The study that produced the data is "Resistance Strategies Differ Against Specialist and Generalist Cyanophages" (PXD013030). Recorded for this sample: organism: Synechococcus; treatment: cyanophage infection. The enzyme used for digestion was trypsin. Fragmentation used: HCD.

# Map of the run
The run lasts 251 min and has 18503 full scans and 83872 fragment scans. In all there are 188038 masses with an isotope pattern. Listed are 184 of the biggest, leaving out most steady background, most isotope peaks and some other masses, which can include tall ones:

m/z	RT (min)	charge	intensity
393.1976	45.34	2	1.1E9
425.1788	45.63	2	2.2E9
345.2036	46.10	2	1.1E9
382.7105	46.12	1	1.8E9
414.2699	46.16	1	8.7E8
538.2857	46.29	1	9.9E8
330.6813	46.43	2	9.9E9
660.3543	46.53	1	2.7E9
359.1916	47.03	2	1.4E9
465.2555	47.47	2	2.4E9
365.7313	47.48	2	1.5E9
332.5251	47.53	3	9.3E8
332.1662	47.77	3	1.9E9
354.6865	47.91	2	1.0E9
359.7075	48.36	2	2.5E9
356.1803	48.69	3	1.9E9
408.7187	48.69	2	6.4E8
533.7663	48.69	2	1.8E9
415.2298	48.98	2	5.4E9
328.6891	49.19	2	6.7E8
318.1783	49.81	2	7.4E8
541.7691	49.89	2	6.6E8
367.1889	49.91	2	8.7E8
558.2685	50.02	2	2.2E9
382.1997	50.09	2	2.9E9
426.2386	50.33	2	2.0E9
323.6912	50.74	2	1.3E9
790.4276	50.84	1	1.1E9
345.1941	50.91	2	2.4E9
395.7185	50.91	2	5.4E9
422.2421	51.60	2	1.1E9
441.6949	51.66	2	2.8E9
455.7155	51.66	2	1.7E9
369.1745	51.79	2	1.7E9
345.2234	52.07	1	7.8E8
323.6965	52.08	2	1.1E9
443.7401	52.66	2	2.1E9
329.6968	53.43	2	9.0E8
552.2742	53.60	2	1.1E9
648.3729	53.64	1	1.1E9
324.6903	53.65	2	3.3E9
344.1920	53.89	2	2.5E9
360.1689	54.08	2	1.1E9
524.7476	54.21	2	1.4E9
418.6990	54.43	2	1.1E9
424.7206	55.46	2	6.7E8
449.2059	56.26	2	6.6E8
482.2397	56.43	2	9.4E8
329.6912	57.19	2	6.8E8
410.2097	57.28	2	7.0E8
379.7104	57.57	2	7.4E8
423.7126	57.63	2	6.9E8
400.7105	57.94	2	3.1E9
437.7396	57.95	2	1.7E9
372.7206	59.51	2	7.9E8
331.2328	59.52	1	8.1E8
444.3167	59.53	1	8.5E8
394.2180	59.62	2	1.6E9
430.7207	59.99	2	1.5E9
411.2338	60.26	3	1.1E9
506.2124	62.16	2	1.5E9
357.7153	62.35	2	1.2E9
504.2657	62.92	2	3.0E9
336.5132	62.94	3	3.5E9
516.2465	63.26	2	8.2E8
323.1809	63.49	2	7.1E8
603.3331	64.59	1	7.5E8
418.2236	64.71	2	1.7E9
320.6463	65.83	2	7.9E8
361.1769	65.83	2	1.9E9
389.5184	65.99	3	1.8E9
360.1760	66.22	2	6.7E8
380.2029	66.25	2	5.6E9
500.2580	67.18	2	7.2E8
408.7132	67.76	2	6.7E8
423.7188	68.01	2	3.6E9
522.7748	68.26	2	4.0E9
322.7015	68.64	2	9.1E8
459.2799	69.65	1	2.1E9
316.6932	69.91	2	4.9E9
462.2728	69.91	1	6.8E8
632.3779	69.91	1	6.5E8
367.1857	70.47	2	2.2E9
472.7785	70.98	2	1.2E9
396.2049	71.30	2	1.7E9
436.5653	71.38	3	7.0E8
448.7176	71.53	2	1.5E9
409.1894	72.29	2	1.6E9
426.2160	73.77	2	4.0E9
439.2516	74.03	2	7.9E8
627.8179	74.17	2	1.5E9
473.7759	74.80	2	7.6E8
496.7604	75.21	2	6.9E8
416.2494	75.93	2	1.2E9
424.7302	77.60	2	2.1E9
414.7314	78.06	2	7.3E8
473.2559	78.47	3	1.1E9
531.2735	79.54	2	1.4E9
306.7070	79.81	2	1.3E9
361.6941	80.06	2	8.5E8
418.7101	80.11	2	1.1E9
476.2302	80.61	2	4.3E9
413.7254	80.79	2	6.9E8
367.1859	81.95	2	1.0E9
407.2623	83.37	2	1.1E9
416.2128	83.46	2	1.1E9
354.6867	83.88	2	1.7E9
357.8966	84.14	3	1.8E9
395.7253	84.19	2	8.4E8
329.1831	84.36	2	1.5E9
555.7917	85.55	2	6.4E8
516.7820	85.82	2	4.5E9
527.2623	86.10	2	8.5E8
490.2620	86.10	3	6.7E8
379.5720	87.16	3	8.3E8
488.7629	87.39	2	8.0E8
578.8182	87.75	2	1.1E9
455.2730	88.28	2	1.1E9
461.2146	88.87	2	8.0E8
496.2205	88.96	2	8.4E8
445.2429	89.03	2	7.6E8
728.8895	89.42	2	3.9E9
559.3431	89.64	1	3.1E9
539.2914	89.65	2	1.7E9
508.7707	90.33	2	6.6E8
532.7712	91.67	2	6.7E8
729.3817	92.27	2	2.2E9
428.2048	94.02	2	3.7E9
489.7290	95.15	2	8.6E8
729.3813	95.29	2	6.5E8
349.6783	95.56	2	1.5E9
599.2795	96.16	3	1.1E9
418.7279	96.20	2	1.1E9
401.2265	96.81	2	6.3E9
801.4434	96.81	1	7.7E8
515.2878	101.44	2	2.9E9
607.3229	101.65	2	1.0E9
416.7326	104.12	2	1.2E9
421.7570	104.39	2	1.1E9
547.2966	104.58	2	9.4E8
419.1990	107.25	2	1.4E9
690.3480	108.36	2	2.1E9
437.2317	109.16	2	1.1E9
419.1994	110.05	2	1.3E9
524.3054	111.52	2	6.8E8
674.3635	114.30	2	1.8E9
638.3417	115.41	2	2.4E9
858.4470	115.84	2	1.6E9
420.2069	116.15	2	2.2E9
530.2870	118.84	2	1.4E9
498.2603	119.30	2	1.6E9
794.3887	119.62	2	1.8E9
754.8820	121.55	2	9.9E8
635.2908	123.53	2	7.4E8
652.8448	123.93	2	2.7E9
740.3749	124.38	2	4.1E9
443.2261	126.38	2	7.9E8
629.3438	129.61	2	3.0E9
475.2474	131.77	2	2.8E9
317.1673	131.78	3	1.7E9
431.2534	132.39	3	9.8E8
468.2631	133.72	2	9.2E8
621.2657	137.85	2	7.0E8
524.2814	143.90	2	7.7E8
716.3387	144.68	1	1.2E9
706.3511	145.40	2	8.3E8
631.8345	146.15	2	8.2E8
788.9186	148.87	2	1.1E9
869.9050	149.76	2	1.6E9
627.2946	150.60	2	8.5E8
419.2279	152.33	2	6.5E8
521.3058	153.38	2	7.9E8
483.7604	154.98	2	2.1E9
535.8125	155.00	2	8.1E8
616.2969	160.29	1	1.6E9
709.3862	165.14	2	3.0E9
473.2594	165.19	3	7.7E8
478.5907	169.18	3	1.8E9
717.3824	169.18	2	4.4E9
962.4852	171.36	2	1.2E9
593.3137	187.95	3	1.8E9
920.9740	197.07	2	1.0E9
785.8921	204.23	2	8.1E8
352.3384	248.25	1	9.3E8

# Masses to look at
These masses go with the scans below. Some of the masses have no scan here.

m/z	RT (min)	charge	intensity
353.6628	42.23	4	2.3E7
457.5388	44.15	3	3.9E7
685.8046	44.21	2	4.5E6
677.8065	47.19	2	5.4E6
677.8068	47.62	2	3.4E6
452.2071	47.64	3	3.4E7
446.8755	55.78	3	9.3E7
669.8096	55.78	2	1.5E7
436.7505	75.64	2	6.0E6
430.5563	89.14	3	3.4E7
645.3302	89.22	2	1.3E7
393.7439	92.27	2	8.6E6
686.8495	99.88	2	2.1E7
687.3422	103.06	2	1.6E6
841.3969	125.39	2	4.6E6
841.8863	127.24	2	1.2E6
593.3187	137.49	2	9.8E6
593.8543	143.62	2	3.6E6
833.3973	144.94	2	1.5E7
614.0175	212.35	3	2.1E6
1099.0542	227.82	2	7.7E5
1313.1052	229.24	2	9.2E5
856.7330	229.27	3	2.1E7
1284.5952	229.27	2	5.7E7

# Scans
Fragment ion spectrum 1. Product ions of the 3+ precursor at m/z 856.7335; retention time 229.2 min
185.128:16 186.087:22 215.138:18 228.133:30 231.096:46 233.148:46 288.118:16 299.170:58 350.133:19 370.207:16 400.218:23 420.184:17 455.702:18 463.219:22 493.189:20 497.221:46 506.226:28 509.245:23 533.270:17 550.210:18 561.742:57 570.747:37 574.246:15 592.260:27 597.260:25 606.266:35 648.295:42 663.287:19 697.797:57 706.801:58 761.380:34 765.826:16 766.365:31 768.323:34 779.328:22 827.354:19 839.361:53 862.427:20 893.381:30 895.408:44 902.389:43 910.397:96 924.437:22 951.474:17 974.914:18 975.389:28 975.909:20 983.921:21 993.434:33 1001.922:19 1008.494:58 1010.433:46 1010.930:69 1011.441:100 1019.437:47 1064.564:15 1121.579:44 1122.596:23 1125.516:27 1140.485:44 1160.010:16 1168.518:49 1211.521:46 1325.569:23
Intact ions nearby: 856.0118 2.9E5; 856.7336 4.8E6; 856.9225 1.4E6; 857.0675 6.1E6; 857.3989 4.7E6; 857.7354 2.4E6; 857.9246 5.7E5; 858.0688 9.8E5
Suggested sequence: SNHGLSGDAATEANSYIDYAINALT
Reliability: 0.99
Explained peaks:
| m/z | ion |
|---|---|
| 185.128 | AI internal |
| 186.087 | AN internal |
| 215.138 | y2-H2O |
| 228.133 | IN internal |
| 231.096 | TE internal |
| 233.148 | y2 |
| 299.170 | AIN internal |
| 350.133 | DYA internal |
| 370.207 | AINA internal |
| 400.218 | y4-H2O |
| 420.184 | b9²⁺ |
| 455.702 | b10²⁺ |
| 463.219 | IDYA internal |
| 497.221 | b11-H2O²⁺ |
| 506.226 | b11²⁺ |
| 509.245 | b5 |
| 561.742 | b12-H2O²⁺ |
| 570.747 | b12²⁺ |
| 597.260 | b13-H2O²⁺ |
| 606.266 | b13²⁺ |
| 663.287 | b14²⁺ |
| 697.797 | b15-H2O²⁺ |
| 706.801 | b15²⁺ |
| 768.323 | b8 |
| 779.328 | b16-H2O²⁺ |
| 839.361 | b9 |
| 862.427 | y8-H2O |
| 902.389 | b18²⁺ |
| 910.397 | b10 |
| 974.914 | b19-H2O²⁺ |
| 983.921 | b19²⁺ |
| 993.434 | b11-H2O |
| 1010.433 | b20-H2O²⁺ |
| 1010.930 | b20-NH3²⁺ |
| 1011.441 | b11 |
| 1019.437 | b20²⁺ |
| 1140.485 | b12 |
| 1160.010 | b23-NH3²⁺ |
| 1168.518 | b23²⁺ |
| 1211.521 | b13 |
| 1325.569 | b14 |

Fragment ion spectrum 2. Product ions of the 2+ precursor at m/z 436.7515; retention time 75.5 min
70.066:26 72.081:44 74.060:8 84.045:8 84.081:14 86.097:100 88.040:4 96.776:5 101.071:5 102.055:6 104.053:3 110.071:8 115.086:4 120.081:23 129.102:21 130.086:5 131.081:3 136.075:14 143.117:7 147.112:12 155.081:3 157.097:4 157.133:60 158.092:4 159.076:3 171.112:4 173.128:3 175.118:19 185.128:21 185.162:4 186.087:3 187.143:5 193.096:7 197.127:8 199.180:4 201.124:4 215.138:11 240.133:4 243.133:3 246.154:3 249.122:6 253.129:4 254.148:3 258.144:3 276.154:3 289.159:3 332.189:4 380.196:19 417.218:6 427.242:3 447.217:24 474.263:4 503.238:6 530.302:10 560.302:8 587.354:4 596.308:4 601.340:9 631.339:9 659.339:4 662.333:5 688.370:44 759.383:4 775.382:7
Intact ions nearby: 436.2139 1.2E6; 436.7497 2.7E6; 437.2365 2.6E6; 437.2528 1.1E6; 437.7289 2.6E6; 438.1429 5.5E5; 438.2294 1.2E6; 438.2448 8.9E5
Suggested sequence: AISALQNR
Reliability: 0.99
Explained peaks:
| m/z | ion |
|---|---|
| 84.045 | imm Q-NH3 |
| 86.097 | imm L/I |
| 101.071 | imm Q |
| 131.081 | SA-CO internal |
| 157.133 | a2 |
| 158.092 | y1-NH3 |
| 159.076 | SA internal |
| 173.128 | IS-CO internal |
| 175.118 | y1 |
| 185.128 | b2 |
| 201.124 | IS internal |
| 254.148 | b3-H2O |
| 289.159 | y2 |
| 417.218 | y3 |
| 530.302 | y4 |
| 601.340 | y5 |
| 688.370 | y6 |

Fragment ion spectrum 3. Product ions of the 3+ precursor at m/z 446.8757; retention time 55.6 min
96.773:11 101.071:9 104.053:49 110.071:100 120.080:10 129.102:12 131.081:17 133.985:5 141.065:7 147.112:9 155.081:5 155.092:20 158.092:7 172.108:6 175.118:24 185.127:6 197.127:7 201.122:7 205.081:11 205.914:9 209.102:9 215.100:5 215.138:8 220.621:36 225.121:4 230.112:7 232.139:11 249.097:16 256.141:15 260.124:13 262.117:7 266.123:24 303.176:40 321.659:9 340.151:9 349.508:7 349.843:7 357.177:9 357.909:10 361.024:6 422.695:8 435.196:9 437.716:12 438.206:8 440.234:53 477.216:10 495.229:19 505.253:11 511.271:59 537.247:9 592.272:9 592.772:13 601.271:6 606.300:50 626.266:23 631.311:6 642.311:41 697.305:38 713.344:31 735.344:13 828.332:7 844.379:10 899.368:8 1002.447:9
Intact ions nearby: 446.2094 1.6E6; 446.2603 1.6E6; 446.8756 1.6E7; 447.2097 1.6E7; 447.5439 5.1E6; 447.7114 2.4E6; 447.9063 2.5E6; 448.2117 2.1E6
Suggested sequence: HQAGTMAMAHAGR
Reliability: 0.99
Explained peaks:
| m/z | ion |
|---|---|
| 101.071 | imm Q |
| 104.053 | imm M |
| 110.071 | imm H |
| 158.092 | y1-NH3 |
| 175.118 | y1 |
| 209.102 | AH internal |
| 220.621 | y4²⁺ |
| 230.112 | AGT internal |
| 232.139 | y2 |
| 249.097 | b2-NH3 |
| 256.141 | y5²⁺ |
| 266.123 | b2 |
| 303.176 | y3 |
| 321.659 | y6²⁺ |
| 340.151 | b7-H2O²⁺ |
| 357.177 | y7²⁺ |
| 422.695 | y8²⁺ |
| 440.234 | y4 |
| 477.216 | b5-H2O |
| 495.229 | b5 |
| 511.271 | y5 |
| 537.247 | y11²⁺ |
| 592.272 | y12-H2O²⁺ |
| 592.772 | y12-NH3²⁺ |
| 601.271 | y12²⁺ |
| 626.266 | b6 |
| 642.311 | y6 |
| 697.305 | b7 |
| 713.344 | y7 |
| 844.379 | y8 |
| 1002.447 | y10 |

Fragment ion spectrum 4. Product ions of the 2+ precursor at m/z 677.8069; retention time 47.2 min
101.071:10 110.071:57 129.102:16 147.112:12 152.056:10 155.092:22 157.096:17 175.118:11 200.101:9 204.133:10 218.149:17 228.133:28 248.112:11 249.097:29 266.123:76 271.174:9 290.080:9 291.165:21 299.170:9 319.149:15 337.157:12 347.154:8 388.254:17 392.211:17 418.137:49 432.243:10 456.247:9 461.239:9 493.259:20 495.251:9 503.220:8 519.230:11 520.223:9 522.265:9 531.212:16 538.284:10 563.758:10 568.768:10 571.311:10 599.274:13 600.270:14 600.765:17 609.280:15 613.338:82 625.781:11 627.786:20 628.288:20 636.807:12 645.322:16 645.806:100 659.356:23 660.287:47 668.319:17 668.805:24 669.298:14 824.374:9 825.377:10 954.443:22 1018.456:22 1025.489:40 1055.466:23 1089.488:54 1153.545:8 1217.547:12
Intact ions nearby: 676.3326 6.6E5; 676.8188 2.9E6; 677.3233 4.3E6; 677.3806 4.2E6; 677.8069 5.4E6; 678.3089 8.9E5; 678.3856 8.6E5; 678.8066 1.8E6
Suggested sequence: HQAGTM[Oxidation]AMAHAGR
Reliability: 0.45
Not ruled out: HQAGTMAM[Oxidation]AHAGR [0.45]
Explained peaks under the best match:
| m/z | ion |
|---|---|
| 101.071 | imm Q |
| 110.071 | imm H |
| 175.118 | y1 |
| 248.112 | b2-H2O |
| 249.097 | b2-NH3 |
| 266.123 | b2 |
| 319.149 | b3-H2O |
| 337.157 | b3 |
| 600.270 | y12-H2O²⁺ |
| 600.765 | y12-NH3²⁺ |
| 609.280 | y12²⁺ |
| 645.806 | prec-CH4SO²⁺ |
| 668.805 | prec-H2O²⁺ |
| 669.298 | prec-NH3²⁺ |
| 1018.456 | y10 |
| 1025.489 | y11-CH4SO |
| 1089.488 | y11 |
| 1153.545 | y12-CH4SO |
| 1217.547 | y12 |

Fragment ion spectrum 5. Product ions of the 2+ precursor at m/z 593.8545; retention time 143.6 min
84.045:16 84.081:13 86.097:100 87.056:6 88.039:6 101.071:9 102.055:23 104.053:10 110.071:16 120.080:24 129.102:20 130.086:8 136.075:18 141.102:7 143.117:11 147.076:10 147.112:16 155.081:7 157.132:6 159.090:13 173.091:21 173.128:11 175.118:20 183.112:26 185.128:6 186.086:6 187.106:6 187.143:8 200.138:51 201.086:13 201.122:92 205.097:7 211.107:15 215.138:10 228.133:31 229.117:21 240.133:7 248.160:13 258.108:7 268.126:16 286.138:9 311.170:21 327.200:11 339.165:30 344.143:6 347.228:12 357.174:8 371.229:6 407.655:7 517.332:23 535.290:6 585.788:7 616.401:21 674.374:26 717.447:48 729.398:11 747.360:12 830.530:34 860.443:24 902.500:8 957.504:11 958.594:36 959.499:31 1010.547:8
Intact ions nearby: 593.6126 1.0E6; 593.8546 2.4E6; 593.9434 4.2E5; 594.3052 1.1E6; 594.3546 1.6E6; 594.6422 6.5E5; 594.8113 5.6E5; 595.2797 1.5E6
Suggested sequence: EVGALTVGIVTK
Reliability: 0.99
Explained peaks:
| m/z | ion |
|---|---|
| 84.045 | imm E-H2O |
| 84.081 | imm K-NH3 |
| 86.097 | imm L/I |
| 102.055 | a1 |
| 129.102 | y1-H2O |
| 130.086 | y1-NH3 |
| 147.112 | y1 |
| 157.132 | AL-CO internal |
| 185.128 | AL internal |
| 187.143 | LT-CO internal |
| 201.122 | a2 |
| 211.107 | b2-H2O |
| 215.138 | LT internal |
| 228.133 | VGA internal |
| 229.117 | b2 |
| 248.160 | y2 |
| 268.126 | b3-H2O |
| 286.138 | b3 |
| 339.165 | b4-H2O |
| 347.228 | y3 |
| 357.174 | b4 |
| 371.229 | LTVG internal |
| 517.332 | y5 |
| 616.401 | y6 |
| 717.447 | y7 |
| 830.530 | y8 |
| 958.594 | y10 |

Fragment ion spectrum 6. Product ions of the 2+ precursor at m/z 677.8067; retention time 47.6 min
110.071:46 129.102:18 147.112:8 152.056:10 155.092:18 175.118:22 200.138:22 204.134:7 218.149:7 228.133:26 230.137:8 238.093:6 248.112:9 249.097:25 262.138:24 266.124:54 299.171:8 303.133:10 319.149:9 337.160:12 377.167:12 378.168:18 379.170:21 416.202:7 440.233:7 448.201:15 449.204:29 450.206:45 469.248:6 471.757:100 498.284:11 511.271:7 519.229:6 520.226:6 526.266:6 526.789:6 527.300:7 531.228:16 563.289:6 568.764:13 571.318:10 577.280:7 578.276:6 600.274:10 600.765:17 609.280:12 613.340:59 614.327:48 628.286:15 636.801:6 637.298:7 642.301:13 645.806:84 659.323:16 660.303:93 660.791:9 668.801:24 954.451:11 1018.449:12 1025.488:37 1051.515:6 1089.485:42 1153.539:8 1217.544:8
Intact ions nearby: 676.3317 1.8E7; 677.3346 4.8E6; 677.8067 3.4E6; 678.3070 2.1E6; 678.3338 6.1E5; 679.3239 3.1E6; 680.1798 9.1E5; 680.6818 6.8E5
Compared with scan 3, this peptide measures about 15.99 Da heavier. Recurring here: scan 3's b2, y1, y4 and y5. Moved by the same mass, divided by the ion's charge: scan 3's y10 to 1018.449, y12²⁺ to 609.280.
Suggested sequence: HQAGTM[Oxidation]AMAHAGR
Reliability: 0.90
Not ruled out: HQAGTMAM[Oxidation]AHAGR [0.05]
Explained peaks under the best match:
| m/z | ion |
|---|---|
| 110.071 | imm H |
| 175.118 | y1 |
| 248.112 | b2-H2O |
| 249.097 | b2-NH3 |
| 266.124 | b2 |
| 319.149 | b3-H2O |
| 337.160 | b3 |
| 440.233 | y4 |
| 511.271 | y5 |
| 577.280 | y12-CH4SO²⁺ |
| 600.274 | y12-H2O²⁺ |
| 600.765 | y12-NH3²⁺ |
| 609.280 | y12²⁺ |
| 645.806 | prec-CH4SO²⁺ |
| 668.801 | prec-H2O²⁺ |
| 954.451 | y10-CH4SO |
| 1018.449 | y10 |
| 1025.488 | y11-CH4SO |
| 1089.485 | y11 |
| 1217.544 | y12 |

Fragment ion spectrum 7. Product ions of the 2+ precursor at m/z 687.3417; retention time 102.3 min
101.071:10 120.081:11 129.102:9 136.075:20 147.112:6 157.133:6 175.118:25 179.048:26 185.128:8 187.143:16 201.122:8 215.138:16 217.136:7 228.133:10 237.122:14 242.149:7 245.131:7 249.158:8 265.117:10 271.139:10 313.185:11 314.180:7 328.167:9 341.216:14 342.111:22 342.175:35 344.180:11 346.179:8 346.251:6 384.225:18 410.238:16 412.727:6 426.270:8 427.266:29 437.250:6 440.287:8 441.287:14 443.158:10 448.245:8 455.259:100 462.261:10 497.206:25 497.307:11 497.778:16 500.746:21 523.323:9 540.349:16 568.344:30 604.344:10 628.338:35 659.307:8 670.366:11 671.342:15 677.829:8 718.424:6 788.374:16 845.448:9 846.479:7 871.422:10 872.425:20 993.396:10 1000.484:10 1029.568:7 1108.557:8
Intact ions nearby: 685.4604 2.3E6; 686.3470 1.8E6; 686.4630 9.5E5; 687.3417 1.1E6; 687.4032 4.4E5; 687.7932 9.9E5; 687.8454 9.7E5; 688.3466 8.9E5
Suggested sequence: TLEIEPEN[Deamidated]QTAK
Reliability: 0.40
Not ruled out: TLEIEPENQ[Deamidated]TAK [0.30]
Explained peaks under the best match:
| m/z | ion |
|---|---|
| 101.071 | imm Q |
| 129.102 | y1-H2O |
| 147.112 | y1 |
| 187.143 | a2 |
| 201.122 | y2-NH3 |
| 215.138 | b2 |
| 344.180 | b3 |
| 788.374 | y7 |

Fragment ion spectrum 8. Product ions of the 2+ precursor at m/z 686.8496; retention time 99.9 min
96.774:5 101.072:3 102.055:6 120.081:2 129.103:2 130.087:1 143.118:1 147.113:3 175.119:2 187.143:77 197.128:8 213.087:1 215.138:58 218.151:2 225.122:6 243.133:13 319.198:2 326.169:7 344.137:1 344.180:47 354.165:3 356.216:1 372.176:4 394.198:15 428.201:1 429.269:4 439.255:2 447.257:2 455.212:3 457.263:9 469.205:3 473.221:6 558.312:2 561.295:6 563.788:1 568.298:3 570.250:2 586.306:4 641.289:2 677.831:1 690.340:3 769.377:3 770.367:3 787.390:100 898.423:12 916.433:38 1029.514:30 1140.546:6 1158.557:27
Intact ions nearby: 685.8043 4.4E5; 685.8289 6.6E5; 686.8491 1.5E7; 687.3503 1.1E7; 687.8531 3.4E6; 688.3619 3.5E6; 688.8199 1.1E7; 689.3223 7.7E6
Suggested sequence: TLEIEPENQTAK
Reliability: 0.99
Explained peaks:
| m/z | ion |
|---|---|
| 101.072 | imm Q |
| 102.055 | imm E |
| 129.103 | y1-H2O |
| 130.087 | y1-NH3 |
| 147.113 | y1 |
| 187.143 | a2 |
| 197.128 | b2-H2O |
| 215.138 | b2 |
| 218.151 | y2 |
| 225.122 | LE-H2O internal |
| 243.133 | LE internal |
| 319.198 | y3 |
| 326.169 | b3-H2O |
| 344.180 | b3 |
| 354.165 | EIE-H2O internal |
| 356.216 | LEI internal |
| 372.176 | EIE internal |
| 394.198 | y7²⁺ |
| 429.269 | a4 |
| 439.255 | b4-H2O |
| 447.257 | y4 |
| 457.263 | b4 |
| 469.205 | PENQ internal |
| 558.312 | a5 |
| 561.295 | y5 |
| 568.298 | b5-H2O |
| 570.250 | PENQT internal |
| 586.306 | b5 |
| 641.289 | PENQTA internal |
| 690.340 | y6 |
| 769.377 | y7-H2O |
| 770.367 | y7-NH3 |
| 787.390 | y7 |
| 898.423 | y8-H2O |
| 916.433 | y8 |
| 1029.514 | y9 |
| 1140.546 | y10-H2O |
| 1158.557 | y10 |

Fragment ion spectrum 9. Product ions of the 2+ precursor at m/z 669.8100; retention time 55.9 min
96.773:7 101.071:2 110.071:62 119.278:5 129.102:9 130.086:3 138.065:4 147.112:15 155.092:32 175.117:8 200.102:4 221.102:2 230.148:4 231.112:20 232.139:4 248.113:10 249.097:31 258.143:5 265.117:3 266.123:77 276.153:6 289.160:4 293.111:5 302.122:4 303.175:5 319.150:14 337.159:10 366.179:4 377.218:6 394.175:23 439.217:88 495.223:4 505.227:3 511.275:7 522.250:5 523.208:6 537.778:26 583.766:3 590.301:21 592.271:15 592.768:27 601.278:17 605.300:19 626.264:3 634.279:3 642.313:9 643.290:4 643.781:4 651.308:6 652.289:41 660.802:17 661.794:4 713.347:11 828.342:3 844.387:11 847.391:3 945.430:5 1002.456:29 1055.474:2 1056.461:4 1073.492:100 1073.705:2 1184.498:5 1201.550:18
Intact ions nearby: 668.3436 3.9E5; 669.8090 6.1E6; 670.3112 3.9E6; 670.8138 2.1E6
Same neutral mass as scan 3, at another charge and at about the same time. Recurring here: that scan's y2, y3, y5, y6, y7, y8, y10 and y12²⁺.
Suggested sequence: HQAGTMAMAHAGR
Reliability: 0.99
Explained peaks:
| m/z | ion |
|---|---|
| 101.071 | imm Q |
| 110.071 | imm H |
| 175.117 | y1 |
| 200.102 | QA internal |
| 232.139 | y2 |
| 248.113 | b2-H2O |
| 249.097 | b2-NH3 |
| 266.123 | b2 |
| 303.175 | y3 |
| 319.150 | b3-H2O |
| 337.159 | b3 |
| 394.175 | b4 |
| 495.223 | b5 |
| 511.275 | y5 |
| 592.271 | y12-H2O²⁺ |
| 592.768 | y12-NH3²⁺ |
| 601.278 | y12²⁺ |
| 626.264 | b6 |
| 642.313 | y6 |
| 660.802 | prec-H2O²⁺ |
| 713.347 | y7 |
| 828.342 | b8 |
| 844.387 | y8 |
| 945.430 | y9 |
| 1002.456 | y10 |
| 1055.474 | y11-H2O |
| 1056.461 | y11-NH3 |
| 1073.492 | y11 |
| 1201.550 | y12 |

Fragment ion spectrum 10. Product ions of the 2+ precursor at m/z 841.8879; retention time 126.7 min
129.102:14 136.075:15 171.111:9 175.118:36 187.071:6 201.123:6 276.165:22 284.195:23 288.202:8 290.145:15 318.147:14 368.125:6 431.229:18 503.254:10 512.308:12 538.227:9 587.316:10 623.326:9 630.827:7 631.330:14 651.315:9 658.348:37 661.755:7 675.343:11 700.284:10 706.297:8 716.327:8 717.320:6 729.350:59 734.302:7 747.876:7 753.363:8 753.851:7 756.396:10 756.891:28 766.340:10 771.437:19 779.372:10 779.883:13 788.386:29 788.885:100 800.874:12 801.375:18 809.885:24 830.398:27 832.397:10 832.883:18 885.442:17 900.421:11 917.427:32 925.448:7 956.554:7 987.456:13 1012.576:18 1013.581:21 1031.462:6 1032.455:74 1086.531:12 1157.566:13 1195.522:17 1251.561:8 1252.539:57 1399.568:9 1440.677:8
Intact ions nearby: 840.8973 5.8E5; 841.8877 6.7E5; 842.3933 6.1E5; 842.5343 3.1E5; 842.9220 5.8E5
Suggested sequence: IGLM[Oxidation]GYN[Deamidated]STPENVDR
Reliability: 0.99
Explained peaks:
| m/z | ion |
|---|---|
| 136.075 | imm Y |
| 171.111 | b2 |
| 175.118 | y1 |
| 284.195 | b3 |
| 290.145 | y2 |
| 318.147 | GLM[Oxidation] internal |
| 368.125 | M[Oxidation]GY internal |
| 431.229 | b4 |
| 503.254 | y4 |
| 587.316 | b6-CH4SO |
| 651.315 | b6 |
| 700.284 | y12²⁺ |
| 729.350 | y6 |
| 766.340 | b7 |
| 809.885 | prec-CH4SO²⁺ |
| 830.398 | y7 |
| 832.883 | prec-H2O²⁺ |
| 917.427 | y8 |
| 1032.455 | y9 |
| 1195.522 | y10 |
| 1252.539 | y11 |
| 1399.568 | y12 |

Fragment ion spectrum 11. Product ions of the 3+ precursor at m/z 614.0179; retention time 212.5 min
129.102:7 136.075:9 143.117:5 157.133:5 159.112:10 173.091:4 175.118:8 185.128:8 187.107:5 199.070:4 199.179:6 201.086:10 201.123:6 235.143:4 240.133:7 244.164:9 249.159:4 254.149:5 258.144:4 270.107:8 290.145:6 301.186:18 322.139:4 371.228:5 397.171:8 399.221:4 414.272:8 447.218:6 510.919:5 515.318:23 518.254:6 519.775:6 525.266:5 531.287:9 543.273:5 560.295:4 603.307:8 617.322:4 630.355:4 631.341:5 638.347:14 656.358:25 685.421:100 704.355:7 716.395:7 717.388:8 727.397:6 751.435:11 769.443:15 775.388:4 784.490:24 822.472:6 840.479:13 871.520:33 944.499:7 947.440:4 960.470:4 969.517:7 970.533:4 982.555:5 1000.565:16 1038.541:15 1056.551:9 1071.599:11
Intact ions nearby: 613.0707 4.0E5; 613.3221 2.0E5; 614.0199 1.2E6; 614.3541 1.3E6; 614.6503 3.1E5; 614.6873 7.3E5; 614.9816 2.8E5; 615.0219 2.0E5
Suggested sequence: EKGIDILAESVAVTLGPK
Reliability: 0.99
Explained peaks:
| m/z | ion |
|---|---|
| 129.102 | y1-H2O |
| 157.133 | LA-CO internal |
| 159.112 | SV-CO internal |
| 173.091 | AE-CO internal |
| 185.128 | LA internal |
| 187.107 | SV internal |
| 201.086 | AE internal |
| 201.123 | VT internal |
| 240.133 | b2-H2O |
| 244.164 | y2 |
| 249.159 | y5-H2O²⁺ |
| 258.144 | b2 |
| 301.186 | y3 |
| 371.228 | VAVT internal |
| 399.221 | GIDI internal |
| 414.272 | y4 |
| 515.318 | y5 |
| 519.775 | b10-H2O²⁺ |
| 525.266 | b5-H2O |
| 543.273 | b5 |
| 638.347 | b6-H2O |
| 656.358 | b6 |
| 685.421 | y7 |
| 751.435 | b7-H2O |
| 769.443 | b7 |
| 784.490 | y8 |
| 822.472 | b8-H2O |
| 840.479 | b8 |
| 871.520 | y9 |
| 969.517 | b9 |
| 982.555 | y10-H2O |
| 1000.565 | y10 |
| 1038.541 | b10-H2O |
| 1056.551 | b10 |
| 1071.599 | y11 |

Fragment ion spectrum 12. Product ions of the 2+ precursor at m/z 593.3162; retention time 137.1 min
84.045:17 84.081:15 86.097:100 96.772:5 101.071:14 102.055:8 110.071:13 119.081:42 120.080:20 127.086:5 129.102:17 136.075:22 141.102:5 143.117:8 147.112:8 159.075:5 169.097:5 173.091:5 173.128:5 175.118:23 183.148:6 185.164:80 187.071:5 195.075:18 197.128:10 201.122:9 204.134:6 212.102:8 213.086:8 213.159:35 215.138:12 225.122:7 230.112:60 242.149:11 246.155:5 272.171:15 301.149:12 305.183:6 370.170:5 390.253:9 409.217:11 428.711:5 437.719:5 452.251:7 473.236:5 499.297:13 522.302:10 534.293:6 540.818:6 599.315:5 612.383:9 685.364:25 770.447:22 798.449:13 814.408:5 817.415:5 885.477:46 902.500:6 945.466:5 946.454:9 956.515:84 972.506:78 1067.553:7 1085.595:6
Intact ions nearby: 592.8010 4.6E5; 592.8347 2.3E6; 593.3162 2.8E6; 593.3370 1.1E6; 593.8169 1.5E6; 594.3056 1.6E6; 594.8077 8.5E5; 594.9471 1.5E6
Suggested sequence: TQASLYLYAR
Reliability: 0.99
Explained peaks:
| m/z | ion |
|---|---|
| 84.045 | imm Q-NH3 |
| 86.097 | imm L/I |
| 101.071 | imm Q |
| 136.075 | imm Y |
| 159.075 | AS internal |
| 173.128 | SL-CO internal |
| 175.118 | y1 |
| 201.122 | SL internal |
| 212.102 | b2-H2O |
| 213.086 | b2-NH3 |
| 230.112 | b2 |
| 246.155 | y2 |
| 301.149 | b3 |
| 370.170 | b4-H2O |
| 409.217 | y3 |
| 522.302 | y4 |
| 685.364 | y5 |
| 798.449 | y6 |
| 885.477 | y7 |
| 956.515 | y8 |
| 1067.553 | y9-NH3 |
Probably mixed in: VLSDGTINLPR, 2+, precursor 592.83. Ions: b2 213.159, y2 272.171, y4 499.297, y5 612.383, y7 770.447, y9 972.506, y10 1085.595

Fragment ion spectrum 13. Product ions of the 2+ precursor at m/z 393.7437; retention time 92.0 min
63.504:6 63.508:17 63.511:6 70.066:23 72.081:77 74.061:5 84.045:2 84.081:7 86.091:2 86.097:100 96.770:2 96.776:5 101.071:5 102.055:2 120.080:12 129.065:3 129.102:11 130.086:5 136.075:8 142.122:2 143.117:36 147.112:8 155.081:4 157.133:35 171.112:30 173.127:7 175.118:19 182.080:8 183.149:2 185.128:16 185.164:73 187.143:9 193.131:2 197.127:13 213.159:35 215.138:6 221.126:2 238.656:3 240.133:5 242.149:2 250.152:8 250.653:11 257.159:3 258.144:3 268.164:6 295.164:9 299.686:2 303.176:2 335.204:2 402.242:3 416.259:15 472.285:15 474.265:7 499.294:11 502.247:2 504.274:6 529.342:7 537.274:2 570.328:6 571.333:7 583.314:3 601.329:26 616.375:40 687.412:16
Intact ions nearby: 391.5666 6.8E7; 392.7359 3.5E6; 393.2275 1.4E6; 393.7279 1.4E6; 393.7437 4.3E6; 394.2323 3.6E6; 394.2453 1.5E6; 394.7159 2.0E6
Suggested sequence: VASLLQR
Reliability: 0.98
Explained peaks:
| m/z | ion |
|---|---|
| 72.081 | imm V |
| 84.045 | imm Q-NH3 |
| 86.097 | imm L/I |
| 101.071 | imm Q |
| 143.117 | a2 |
| 171.112 | b2 |
| 175.118 | y1 |
| 240.133 | b3-H2O |
| 242.149 | LQ internal |
| 258.144 | b3 |
| 299.686 | y5-H2O²⁺ |
| 303.176 | y2 |
| 335.204 | y6-H2O²⁺ |
| 416.259 | y3 |
| 529.342 | y4 |
| 616.375 | y5 |
| 687.412 | y6 |

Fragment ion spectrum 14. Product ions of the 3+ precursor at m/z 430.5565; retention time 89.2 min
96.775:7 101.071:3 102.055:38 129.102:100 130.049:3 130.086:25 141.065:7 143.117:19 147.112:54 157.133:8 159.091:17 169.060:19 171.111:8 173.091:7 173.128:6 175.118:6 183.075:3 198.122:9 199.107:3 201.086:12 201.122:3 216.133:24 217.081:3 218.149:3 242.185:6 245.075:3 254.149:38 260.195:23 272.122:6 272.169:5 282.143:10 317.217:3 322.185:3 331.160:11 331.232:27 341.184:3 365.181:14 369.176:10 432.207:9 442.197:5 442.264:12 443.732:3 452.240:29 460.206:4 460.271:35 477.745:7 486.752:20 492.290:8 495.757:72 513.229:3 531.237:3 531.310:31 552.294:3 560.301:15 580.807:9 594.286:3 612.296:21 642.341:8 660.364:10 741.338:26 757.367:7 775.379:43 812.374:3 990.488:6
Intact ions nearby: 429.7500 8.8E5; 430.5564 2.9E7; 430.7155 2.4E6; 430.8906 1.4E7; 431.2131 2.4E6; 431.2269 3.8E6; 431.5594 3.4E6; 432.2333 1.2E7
Suggested sequence: EGISKDEAEALK
Reliability: 0.99
Explained peaks:
| m/z | ion |
|---|---|
| 102.055 | a1 |
| 129.102 | y1-H2O |
| 130.086 | y1-NH3 |
| 143.117 | GI-CO internal |
| 147.112 | y1 |
| 169.060 | b2-H2O |
| 171.111 | GI internal |
| 173.091 | EA-CO internal |
| 173.128 | IS-CO internal |
| 183.075 | EA-H2O internal |
| 198.122 | SK-H2O internal |
| 201.086 | EA internal |
| 201.122 | IS internal |
| 216.133 | SK internal |
| 217.081 | DE-CO internal |
| 242.185 | y2-H2O |
| 245.075 | DE internal |
| 260.195 | y2 |
| 272.122 | AEA internal |
| 282.143 | b3-H2O |
| 331.160 | SKD internal |
| 331.232 | y3 |
| 369.176 | b4-H2O |
| 442.264 | y4-H2O |
| 443.732 | y8-NH3²⁺ |
| 452.240 | y8²⁺ |
| 460.271 | y4 |
| 486.752 | y9-H2O²⁺ |
| 495.757 | y9²⁺ |
| 531.310 | y5 |
| 552.294 | y10²⁺ |
| 580.807 | y11²⁺ |
| 612.296 | b6-H2O |
| 642.341 | y6-H2O |
| 741.338 | b7-H2O |
| 757.367 | y7-H2O |
| 775.379 | y7 |
| 812.374 | b8-H2O |

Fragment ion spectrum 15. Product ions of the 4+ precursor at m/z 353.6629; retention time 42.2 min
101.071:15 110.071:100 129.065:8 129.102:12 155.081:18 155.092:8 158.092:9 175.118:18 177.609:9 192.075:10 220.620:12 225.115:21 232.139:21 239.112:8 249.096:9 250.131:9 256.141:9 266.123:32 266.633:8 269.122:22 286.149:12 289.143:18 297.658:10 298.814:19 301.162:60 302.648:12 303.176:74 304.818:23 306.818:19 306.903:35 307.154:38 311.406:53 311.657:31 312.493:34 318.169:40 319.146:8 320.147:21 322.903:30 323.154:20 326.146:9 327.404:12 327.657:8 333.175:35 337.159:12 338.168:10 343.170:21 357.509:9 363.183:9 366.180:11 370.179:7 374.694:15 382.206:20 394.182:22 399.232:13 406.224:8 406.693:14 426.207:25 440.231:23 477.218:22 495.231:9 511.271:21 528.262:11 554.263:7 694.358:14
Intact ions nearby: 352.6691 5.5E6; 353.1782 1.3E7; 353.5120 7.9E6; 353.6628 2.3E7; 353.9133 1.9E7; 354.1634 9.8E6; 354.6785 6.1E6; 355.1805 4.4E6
Suggested sequence: none found

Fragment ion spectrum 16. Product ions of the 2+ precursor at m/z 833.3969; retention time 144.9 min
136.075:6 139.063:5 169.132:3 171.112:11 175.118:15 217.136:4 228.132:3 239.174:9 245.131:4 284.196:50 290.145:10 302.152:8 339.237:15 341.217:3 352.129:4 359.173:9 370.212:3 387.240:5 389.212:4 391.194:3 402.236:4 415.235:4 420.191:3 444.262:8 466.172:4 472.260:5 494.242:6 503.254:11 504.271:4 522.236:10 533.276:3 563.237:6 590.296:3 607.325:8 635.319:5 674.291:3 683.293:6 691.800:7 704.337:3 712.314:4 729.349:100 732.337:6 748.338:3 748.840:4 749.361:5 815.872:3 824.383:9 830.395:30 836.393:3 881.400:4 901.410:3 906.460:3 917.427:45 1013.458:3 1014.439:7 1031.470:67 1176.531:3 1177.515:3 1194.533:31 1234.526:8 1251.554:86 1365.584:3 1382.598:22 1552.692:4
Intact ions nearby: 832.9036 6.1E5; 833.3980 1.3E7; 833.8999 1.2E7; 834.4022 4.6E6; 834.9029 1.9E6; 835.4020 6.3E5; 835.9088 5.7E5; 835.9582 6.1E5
Against scan 10, this peptide measures about 16.98 Da lighter. Recurring here: that scan's b2, b3, y1, y2, y4, y6, y7 and y8. Moved by the same mass, divided by the ion's charge: scan 10's b7 to 749.361, y12 to 1382.598, y12²⁺ to 691.800.
Suggested sequence: IGLMGYNSTPENVDR
Reliability: 0.99
Explained peaks:
| m/z | ion |
|---|---|
| 136.075 | imm Y |
| 171.112 | b2 |
| 175.118 | y1 |
| 217.136 | LM-CO internal |
| 245.131 | LM internal |
| 284.196 | b3 |
| 290.145 | y2 |
| 302.152 | GLM internal |
| 352.129 | MGY internal |
| 359.173 | GLMG internal |
| 387.240 | a4 |
| 389.212 | y3 |
| 415.235 | b4 |
| 444.262 | a5 |
| 466.172 | MGYN internal |
| 472.260 | b5 |
| 503.254 | y4 |
| 607.325 | a6 |
| 635.319 | b6 |
| 683.293 | y12-NH3²⁺ |
| 691.800 | y12²⁺ |
| 729.349 | y6 |
| 732.337 | b7-NH3 |
| 748.338 | y13²⁺ |
| 748.840 | y13²⁺+i |
| 749.361 | b7 |
| 824.383 | prec-H2O²⁺ |
| 830.395 | y7 |
| 836.393 | b8 |
| 917.427 | y8 |
| 1013.458 | y9-H2O |
| 1014.439 | y9-NH3 |
| 1031.470 | y9 |
| 1176.531 | y10-H2O |
| 1177.515 | y10-NH3 |
| 1194.533 | y10 |
| 1234.526 | y11-NH3 |
| 1251.554 | y11 |
| 1382.598 | y12 |
| 1552.692 | y14 |

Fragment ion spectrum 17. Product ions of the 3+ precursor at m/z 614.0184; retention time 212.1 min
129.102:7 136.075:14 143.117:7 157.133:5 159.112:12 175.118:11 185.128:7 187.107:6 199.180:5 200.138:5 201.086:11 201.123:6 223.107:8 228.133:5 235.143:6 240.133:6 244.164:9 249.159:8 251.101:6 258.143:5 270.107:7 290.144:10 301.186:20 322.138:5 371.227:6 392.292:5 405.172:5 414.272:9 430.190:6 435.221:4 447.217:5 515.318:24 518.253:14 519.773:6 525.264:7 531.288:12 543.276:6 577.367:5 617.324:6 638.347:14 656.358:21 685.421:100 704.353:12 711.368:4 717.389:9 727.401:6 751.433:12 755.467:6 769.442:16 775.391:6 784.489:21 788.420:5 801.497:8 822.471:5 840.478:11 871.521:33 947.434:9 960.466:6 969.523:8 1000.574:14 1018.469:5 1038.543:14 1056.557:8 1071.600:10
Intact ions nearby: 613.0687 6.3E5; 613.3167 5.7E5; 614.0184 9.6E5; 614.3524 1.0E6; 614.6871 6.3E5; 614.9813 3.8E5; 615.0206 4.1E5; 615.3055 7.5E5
The same precursor as scan 11 and at about the same time. Recurring here: scan 11's y2, y3, y4, y5, y7, y8, y9 and y11.
Suggested sequence: EKGIDILAESVAVTLGPK
Reliability: 0.99
Explained peaks:
| m/z | ion |
|---|---|
| 129.102 | y1-H2O |
| 157.133 | LA-CO internal |
| 159.112 | SV-CO internal |
| 185.128 | LA internal |
| 187.107 | SV internal |
| 201.086 | AE internal |
| 201.123 | VT internal |
| 240.133 | b2-H2O |
| 244.164 | y2 |
| 249.159 | y5-H2O²⁺ |
| 258.143 | b2 |
| 301.186 | y3 |
| 371.227 | VAVT internal |
| 414.272 | y4 |
| 515.318 | y5 |
| 519.773 | b10-H2O²⁺ |
| 525.264 | b5-H2O |
| 543.276 | b5 |
| 638.347 | b6-H2O |
| 656.358 | b6 |
| 685.421 | y7 |
| 751.433 | b7-H2O |
| 769.442 | b7 |
| 784.489 | y8 |
| 822.471 | b8-H2O |
| 840.478 | b8 |
| 871.521 | y9 |
| 969.523 | b9 |
| 1038.543 | b10-H2O |
| 1056.557 | b10 |
| 1071.600 | y11 |

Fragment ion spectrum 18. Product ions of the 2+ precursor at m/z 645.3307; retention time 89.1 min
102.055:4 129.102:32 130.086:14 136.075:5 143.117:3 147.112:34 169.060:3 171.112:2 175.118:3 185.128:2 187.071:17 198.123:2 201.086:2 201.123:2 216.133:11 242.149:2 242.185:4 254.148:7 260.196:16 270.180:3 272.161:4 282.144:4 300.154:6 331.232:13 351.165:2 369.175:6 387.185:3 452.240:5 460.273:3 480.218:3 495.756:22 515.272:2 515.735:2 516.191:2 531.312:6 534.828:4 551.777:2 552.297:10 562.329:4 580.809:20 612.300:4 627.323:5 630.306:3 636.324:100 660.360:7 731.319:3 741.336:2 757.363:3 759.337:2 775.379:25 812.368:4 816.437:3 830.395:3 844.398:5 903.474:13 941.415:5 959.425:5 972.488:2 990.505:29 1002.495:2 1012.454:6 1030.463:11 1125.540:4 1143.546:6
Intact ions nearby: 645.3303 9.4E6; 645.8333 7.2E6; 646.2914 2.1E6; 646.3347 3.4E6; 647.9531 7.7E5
Same neutral mass as scan 14, in a different charge state and at about the same time. Recurring here: scan 14's y3, y4, y5, y7, y8²⁺, y9²⁺, y10²⁺ and y11²⁺.
Suggested sequence: EGISKDEAEALK
Reliability: 0.99
Explained peaks:
| m/z | ion |
|---|---|
| 102.055 | a1 |
| 129.102 | y1-H2O |
| 130.086 | y1-NH3 |
| 143.117 | GI-CO internal |
| 147.112 | y1 |
| 169.060 | b2-H2O |
| 171.112 | GI internal |
| 185.128 | AL internal |
| 187.071 | b2 |
| 198.123 | SK-H2O internal |
| 201.086 | EA internal |
| 201.123 | IS internal |
| 216.133 | SK internal |
| 242.185 | y2-H2O |
| 260.196 | y2 |
| 272.161 | a3 |
| 282.144 | b3-H2O |
| 300.154 | b3 |
| 331.232 | y3 |
| 369.175 | b4-H2O |
| 387.185 | b4 |
| 452.240 | y8²⁺ |
| 460.273 | y4 |
| 480.218 | b9²⁺ |
| 495.756 | y9²⁺ |
| 515.735 | b10²⁺ |
| 531.312 | y5 |
| 552.297 | y10²⁺ |
| 580.809 | y11²⁺ |
| 612.300 | b6-H2O |
| 630.306 | b6 |
| 636.324 | prec-H2O²⁺ |
| 741.336 | b7-H2O |
| 757.363 | y7-H2O |
| 775.379 | y7 |
| 812.368 | b8-H2O |
| 903.474 | y8 |
| 941.415 | b9-H2O |
| 959.425 | b9 |
| 972.488 | y9-H2O |
| 990.505 | y9 |
| 1012.454 | b10-H2O |
| 1030.463 | b10 |
| 1125.540 | b11-H2O |
| 1143.546 | b11 |

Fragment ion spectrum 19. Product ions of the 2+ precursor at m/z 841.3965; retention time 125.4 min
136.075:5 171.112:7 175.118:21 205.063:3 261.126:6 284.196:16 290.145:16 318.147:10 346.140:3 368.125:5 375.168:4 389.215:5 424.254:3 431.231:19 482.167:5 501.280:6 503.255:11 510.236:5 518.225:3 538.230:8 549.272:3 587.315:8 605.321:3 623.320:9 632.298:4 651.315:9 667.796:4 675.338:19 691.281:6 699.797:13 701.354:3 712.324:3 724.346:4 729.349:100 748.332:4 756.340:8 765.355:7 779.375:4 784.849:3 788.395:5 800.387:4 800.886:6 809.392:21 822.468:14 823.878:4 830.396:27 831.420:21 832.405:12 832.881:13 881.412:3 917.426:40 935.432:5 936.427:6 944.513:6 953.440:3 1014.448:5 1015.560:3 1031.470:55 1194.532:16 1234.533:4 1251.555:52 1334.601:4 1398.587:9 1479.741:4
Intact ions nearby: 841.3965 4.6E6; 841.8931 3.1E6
Relative to scan 10, this peptide measures about 0.98 Da lighter. Recurring here: scan 10's b4, b6, y1, y2, y4, y6, y7 and y8. Shifted by that mass: scan 10's b7 to 765.355, y9 to 1031.470, y10 to 1194.532, y11 to 1251.555, y12 to 1398.587.
Suggested sequence: IGLM[Oxidation]GYNSTPENVDR
Reliability: 0.99
Explained peaks:
| m/z | ion |
|---|---|
| 136.075 | imm Y |
| 171.112 | b2 |
| 175.118 | y1 |
| 205.063 | M[Oxidation]G internal |
| 261.126 | LM[Oxidation] internal |
| 284.196 | b3 |
| 290.145 | y2 |
| 318.147 | GLM[Oxidation] internal |
| 368.125 | M[Oxidation]GY internal |
| 375.168 | GLM[Oxidation]G internal |
| 389.215 | y3 |
| 424.254 | b5-CH4SO |
| 431.231 | b4 |
| 482.167 | M[Oxidation]GYN internal |
| 503.255 | y4 |
| 587.315 | b6-CH4SO |
| 623.320 | a6 |
| 632.298 | y5 |
| 651.315 | b6 |
| 667.796 | y12-CH4SO²⁺ |
| 691.281 | y12-NH3²⁺ |
| 699.797 | y12²⁺ |
| 701.354 | b7-CH4SO |
| 712.324 | y6-NH3 |
| 724.346 | y13-CH4SO²⁺ |
| 729.349 | y6 |
| 748.332 | b7-NH3 |
| 756.340 | y13²⁺ |
| 765.355 | b7 |
| 784.849 | y14²⁺ |
| 788.395 | b8-CH4SO |
| 809.392 | prec-CH4SO²⁺ |
| 830.396 | y7 |
| 832.881 | prec-NH3²⁺ |
| 917.426 | y8 |
| 935.432 | b9-H2O |
| 936.427 | b9-H2O+i |
| 953.440 | b9 |
| 1014.448 | y9-NH3 |
| 1031.470 | y9 |
| 1194.532 | y10 |
| 1234.533 | y11-NH3 |
| 1251.555 | y11 |
| 1398.587 | y12 |

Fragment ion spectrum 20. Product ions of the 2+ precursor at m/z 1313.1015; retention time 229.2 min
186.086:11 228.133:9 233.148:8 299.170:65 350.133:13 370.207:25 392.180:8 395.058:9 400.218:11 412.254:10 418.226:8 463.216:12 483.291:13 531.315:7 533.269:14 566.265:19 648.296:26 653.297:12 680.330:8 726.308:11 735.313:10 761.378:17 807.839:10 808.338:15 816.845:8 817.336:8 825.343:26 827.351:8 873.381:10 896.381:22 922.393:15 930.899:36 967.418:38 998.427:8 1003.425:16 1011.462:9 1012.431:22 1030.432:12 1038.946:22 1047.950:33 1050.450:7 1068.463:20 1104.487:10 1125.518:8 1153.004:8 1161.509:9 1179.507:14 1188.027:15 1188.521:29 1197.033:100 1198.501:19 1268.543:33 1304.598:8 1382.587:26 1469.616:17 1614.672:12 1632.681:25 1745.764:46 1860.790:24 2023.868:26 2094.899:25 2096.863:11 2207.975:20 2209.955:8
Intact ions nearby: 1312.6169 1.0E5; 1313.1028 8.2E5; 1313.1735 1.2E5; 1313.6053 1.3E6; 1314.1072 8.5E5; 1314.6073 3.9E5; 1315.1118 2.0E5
Relative to scan 1, the neutral mass is about 57.01 Da heavier. Recurring here: that scan's y2. Shifted by that mass: scan 1's b5 to 566.265, b8 to 825.343, b9 to 896.381, b10 to 967.418, b11 to 1068.463.
Suggested sequence: SNH[Carbamidomethyl]GLSGDAATEANSYIDYAINALT
Reliability: 0.60
Explained peaks:
| m/z | ion |
|---|---|
| 186.086 | AN internal |
| 228.133 | IN internal |
| 233.148 | y2 |
| 299.170 | AIN internal |
| 350.133 | DYA internal |
| 370.207 | AINA internal |
| 392.180 | YID internal |
| 400.218 | y4-H2O |
| 412.254 | INAL internal |
| 418.226 | y4 |
| 463.216 | IDYA internal |
| 531.315 | y5 |
| 566.265 | b5 |
| 653.297 | b6 |
| 726.308 | b15-H2O²⁺ |
| 735.313 | b15²⁺ |
| 807.839 | b16-H2O²⁺ |
| 808.338 | b16-NH3²⁺ |
| 816.845 | b16²⁺ |
| 825.343 | b8 |
| 873.381 | b17²⁺ |
| 896.381 | b9 |
| 922.393 | b18-NH3²⁺ |
| 930.899 | b18²⁺ |
| 967.418 | b10 |
| 1003.425 | b19-H2O²⁺ |
| 1012.431 | b19²⁺ |
| 1038.946 | b20-H2O²⁺ |
| 1047.950 | b20²⁺ |
| 1050.450 | b11-H2O |
| 1068.463 | b11 |
| 1104.487 | b21²⁺ |
| 1153.004 | b22-NH3²⁺ |
| 1161.509 | b22²⁺ |
| 1179.507 | b12-H2O |
| 1188.027 | b23-H2O²⁺ |
| 1188.521 | b23-NH3²⁺ |
| 1197.033 | b23²⁺ |
| 1268.543 | b13 |
| 1304.598 | prec-NH3²⁺ |
| 1382.587 | b14 |
| 1469.616 | b15 |
| 1614.672 | b16-H2O |
| 1632.681 | b16 |
| 1745.764 | b17 |
| 1860.790 | b18 |
| 2023.868 | b19 |
| 2094.899 | b20 |
| 2207.975 | b21 |

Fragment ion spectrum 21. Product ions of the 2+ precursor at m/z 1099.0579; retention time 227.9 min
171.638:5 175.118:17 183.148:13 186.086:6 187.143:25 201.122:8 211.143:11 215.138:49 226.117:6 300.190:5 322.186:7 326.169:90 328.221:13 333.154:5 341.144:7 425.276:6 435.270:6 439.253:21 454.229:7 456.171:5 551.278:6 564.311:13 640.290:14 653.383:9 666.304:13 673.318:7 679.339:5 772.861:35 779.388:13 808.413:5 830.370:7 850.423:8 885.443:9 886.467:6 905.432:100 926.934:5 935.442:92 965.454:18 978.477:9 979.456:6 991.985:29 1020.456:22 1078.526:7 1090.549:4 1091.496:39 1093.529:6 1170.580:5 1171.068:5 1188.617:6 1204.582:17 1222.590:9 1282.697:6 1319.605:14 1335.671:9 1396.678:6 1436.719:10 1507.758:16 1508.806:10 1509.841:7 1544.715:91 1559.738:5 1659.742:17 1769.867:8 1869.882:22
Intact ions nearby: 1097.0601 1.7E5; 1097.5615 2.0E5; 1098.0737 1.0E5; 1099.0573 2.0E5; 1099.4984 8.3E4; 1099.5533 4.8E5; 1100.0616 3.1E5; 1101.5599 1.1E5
Suggested sequence: TLLPLDPQDIADPEDEIFR
Reliability: 0.99
Explained peaks:
| m/z | ion |
|---|---|
| 175.118 | y1 |
| 183.148 | LP-CO internal |
| 187.143 | a2 |
| 211.143 | LP internal |
| 215.138 | b2 |
| 226.117 | PQ internal |
| 322.186 | y2 |
| 326.169 | PLD internal |
| 328.221 | b3 |
| 341.144 | DPQ internal |
| 425.276 | b4 |
| 435.270 | y3 |
| 439.253 | LPLD internal |
| 454.229 | LDPQ internal |
| 456.171 | DPQD internal |
| 551.278 | PLDPQ internal |
| 564.311 | y4 |
| 640.290 | PQDIAD internal |
| 653.383 | b6 |
| 666.304 | PLDPQD internal |
| 679.339 | y5 |
| 772.861 | y13²⁺ |
| 830.370 | y14²⁺ |
| 905.432 | y7 |
| 926.934 | y16-NH3²⁺ |
| 935.442 | y16²⁺ |
| 991.985 | y17²⁺ |
| 1020.456 | y8 |
| 1091.496 | y9 |
| 1204.582 | y10 |
| 1319.605 | y11 |
| 1544.715 | y13 |
| 1659.742 | y14 |
| 1869.882 | y16 |

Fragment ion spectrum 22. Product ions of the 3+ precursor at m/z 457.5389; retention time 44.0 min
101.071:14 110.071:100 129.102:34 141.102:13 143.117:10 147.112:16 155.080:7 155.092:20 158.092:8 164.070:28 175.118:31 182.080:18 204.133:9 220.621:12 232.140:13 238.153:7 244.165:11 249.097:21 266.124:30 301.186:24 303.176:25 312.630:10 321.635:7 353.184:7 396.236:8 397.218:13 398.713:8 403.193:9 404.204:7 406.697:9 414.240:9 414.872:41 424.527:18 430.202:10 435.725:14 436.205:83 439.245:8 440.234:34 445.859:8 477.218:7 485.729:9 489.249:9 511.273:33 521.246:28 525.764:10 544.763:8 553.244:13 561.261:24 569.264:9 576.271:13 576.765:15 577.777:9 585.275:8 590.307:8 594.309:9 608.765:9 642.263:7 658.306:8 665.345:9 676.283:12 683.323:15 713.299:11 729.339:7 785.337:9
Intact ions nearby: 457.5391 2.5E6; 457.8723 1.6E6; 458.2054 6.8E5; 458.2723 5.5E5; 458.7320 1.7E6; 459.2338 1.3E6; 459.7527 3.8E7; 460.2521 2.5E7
Against scan 6, the neutral mass is about 16.00 Da heavier. Recurring here: that scan's b2, y1, y4 and y5.
Suggested sequence: HQAGTM[Oxidation]AM[Oxidation]AHAGR
Reliability: 0.99
Explained peaks:
| m/z | ion |
|---|---|
| 101.071 | imm Q |
| 110.071 | imm H |
| 158.092 | y1-NH3 |
| 175.118 | y1 |
| 220.621 | y4²⁺ |
| 232.140 | y2 |
| 249.097 | b2-NH3 |
| 266.124 | b2 |
| 303.176 | y3 |
| 312.630 | b6-H2O²⁺ |
| 321.635 | b6²⁺ |
| 436.205 | prec-CH4SO³⁺ |
| 440.234 | y4 |
| 477.218 | b5-H2O |
| 511.273 | y5 |
| 521.246 | y11-CH4SO²⁺ |
| 553.244 | y11²⁺ |
| 594.309 | y6-CH4SO |
| 608.765 | y12-NH3²⁺ |
| 642.263 | b6 |
| 658.306 | y6 |
| 665.345 | y7-CH4SO |
| 713.299 | b7 |
| 729.339 | y7 |

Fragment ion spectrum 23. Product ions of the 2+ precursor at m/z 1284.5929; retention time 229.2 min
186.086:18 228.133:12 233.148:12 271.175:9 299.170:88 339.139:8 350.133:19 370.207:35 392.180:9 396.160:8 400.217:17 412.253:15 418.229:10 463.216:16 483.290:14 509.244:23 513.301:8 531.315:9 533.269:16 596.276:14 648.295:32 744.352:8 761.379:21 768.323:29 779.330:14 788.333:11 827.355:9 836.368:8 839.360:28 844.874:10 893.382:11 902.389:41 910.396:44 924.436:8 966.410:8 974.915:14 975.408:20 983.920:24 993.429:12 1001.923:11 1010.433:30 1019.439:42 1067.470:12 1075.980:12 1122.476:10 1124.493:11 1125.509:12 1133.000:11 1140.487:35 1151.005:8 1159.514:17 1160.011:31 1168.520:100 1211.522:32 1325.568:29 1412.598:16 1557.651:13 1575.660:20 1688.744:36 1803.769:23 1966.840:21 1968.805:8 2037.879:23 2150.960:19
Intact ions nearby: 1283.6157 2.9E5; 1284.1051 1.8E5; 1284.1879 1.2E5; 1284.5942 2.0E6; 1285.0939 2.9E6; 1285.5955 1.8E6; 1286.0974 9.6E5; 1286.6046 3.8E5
Same neutral mass as scan 1, at another charge and at about the same time. Shared peaks include that scan's b12, b13, b14, b18²⁺, b19²⁺, b20²⁺, b23²⁺ and y2.
Suggested sequence: SNHGLSGDAATEANSYIDYAINALT
Reliability: 0.99
Explained peaks:
| m/z | ion |
|---|---|
| 186.086 | AN internal |
| 228.133 | IN internal |
| 233.148 | y2 |
| 299.170 | AIN internal |
| 339.139 | b3 |
| 350.133 | DYA internal |
| 370.207 | AINA internal |
| 392.180 | YID internal |
| 396.160 | b4 |
| 400.217 | y4-H2O |
| 412.253 | INAL internal |
| 418.229 | y4 |
| 463.216 | IDYA internal |
| 509.244 | b5 |
| 513.301 | y5-H2O |
| 531.315 | y5 |
| 596.276 | b6 |
| 768.323 | b8 |
| 779.330 | b16-H2O²⁺ |
| 788.333 | b16²⁺ |
| 836.368 | b17-NH3²⁺ |
| 839.360 | b9 |
| 844.874 | b17²⁺ |
| 902.389 | b18²⁺ |
| 910.396 | b10 |
| 974.915 | b19-H2O²⁺ |
| 975.408 | b19-NH3²⁺ |
| 983.920 | b19²⁺ |
| 993.429 | b11-H2O |
| 1010.433 | b20-H2O²⁺ |
| 1019.439 | b20²⁺ |
| 1067.470 | b21-NH3²⁺ |
| 1075.980 | b21²⁺ |
| 1122.476 | b12-H2O |
| 1124.493 | b22-NH3²⁺ |
| 1133.000 | b22²⁺ |
| 1140.487 | b12 |
| 1159.514 | b23-H2O²⁺ |
| 1160.011 | b23-NH3²⁺ |
| 1168.520 | b23²⁺ |
| 1211.522 | b13 |
| 1325.568 | b14 |
| 1412.598 | b15 |
| 1557.651 | b16-H2O |
| 1575.660 | b16 |
| 1688.744 | b17 |
| 1803.769 | b18 |
| 1966.840 | b19 |
| 2037.879 | b20 |
| 2150.960 | b21 |

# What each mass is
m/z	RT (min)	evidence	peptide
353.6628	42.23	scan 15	no label
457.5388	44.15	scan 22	HQAGTM[Oxidation]AM[Oxidation]AHAGR
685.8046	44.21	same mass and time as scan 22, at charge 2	HQAGTM[Oxidation]AM[Oxidation]AHAGR
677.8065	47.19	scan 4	HQAGTM[Oxidation]AMAHAGR (site uncertain)
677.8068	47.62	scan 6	HQAGTM[Oxidation]AMAHAGR (site uncertain)
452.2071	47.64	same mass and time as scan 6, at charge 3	HQAGTM[Oxidation]AMAHAGR (site uncertain)
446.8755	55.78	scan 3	HQAGTMAMAHAGR
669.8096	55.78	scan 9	HQAGTMAMAHAGR
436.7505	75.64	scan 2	AISALQNR
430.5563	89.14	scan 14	EGISKDEAEALK
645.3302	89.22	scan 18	EGISKDEAEALK
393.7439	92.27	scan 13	VASLLQR
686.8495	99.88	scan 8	TLEIEPENQTAK
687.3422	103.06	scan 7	TLEIEPEN[Deamidated]QTAK (only a guess)
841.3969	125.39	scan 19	IGLM[Oxidation]GYNSTPENVDR
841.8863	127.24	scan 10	IGLM[Oxidation]GYN[Deamidated]STPENVDR
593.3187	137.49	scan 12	TQASLYLYAR
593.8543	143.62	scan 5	EVGALTVGIVTK
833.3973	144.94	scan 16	IGLMGYNSTPENVDR
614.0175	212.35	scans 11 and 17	EKGIDILAESVAVTLGPK
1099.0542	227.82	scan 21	TLLPLDPQDIADPEDEIFR
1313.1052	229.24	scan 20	SNH[Carbamidomethyl]GLSGDAATEANSYIDYAINALT (uncertain)
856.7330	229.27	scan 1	SNHGLSGDAATEANSYIDYAINALT
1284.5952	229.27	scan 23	SNHGLSGDAATEANSYIDYAINALT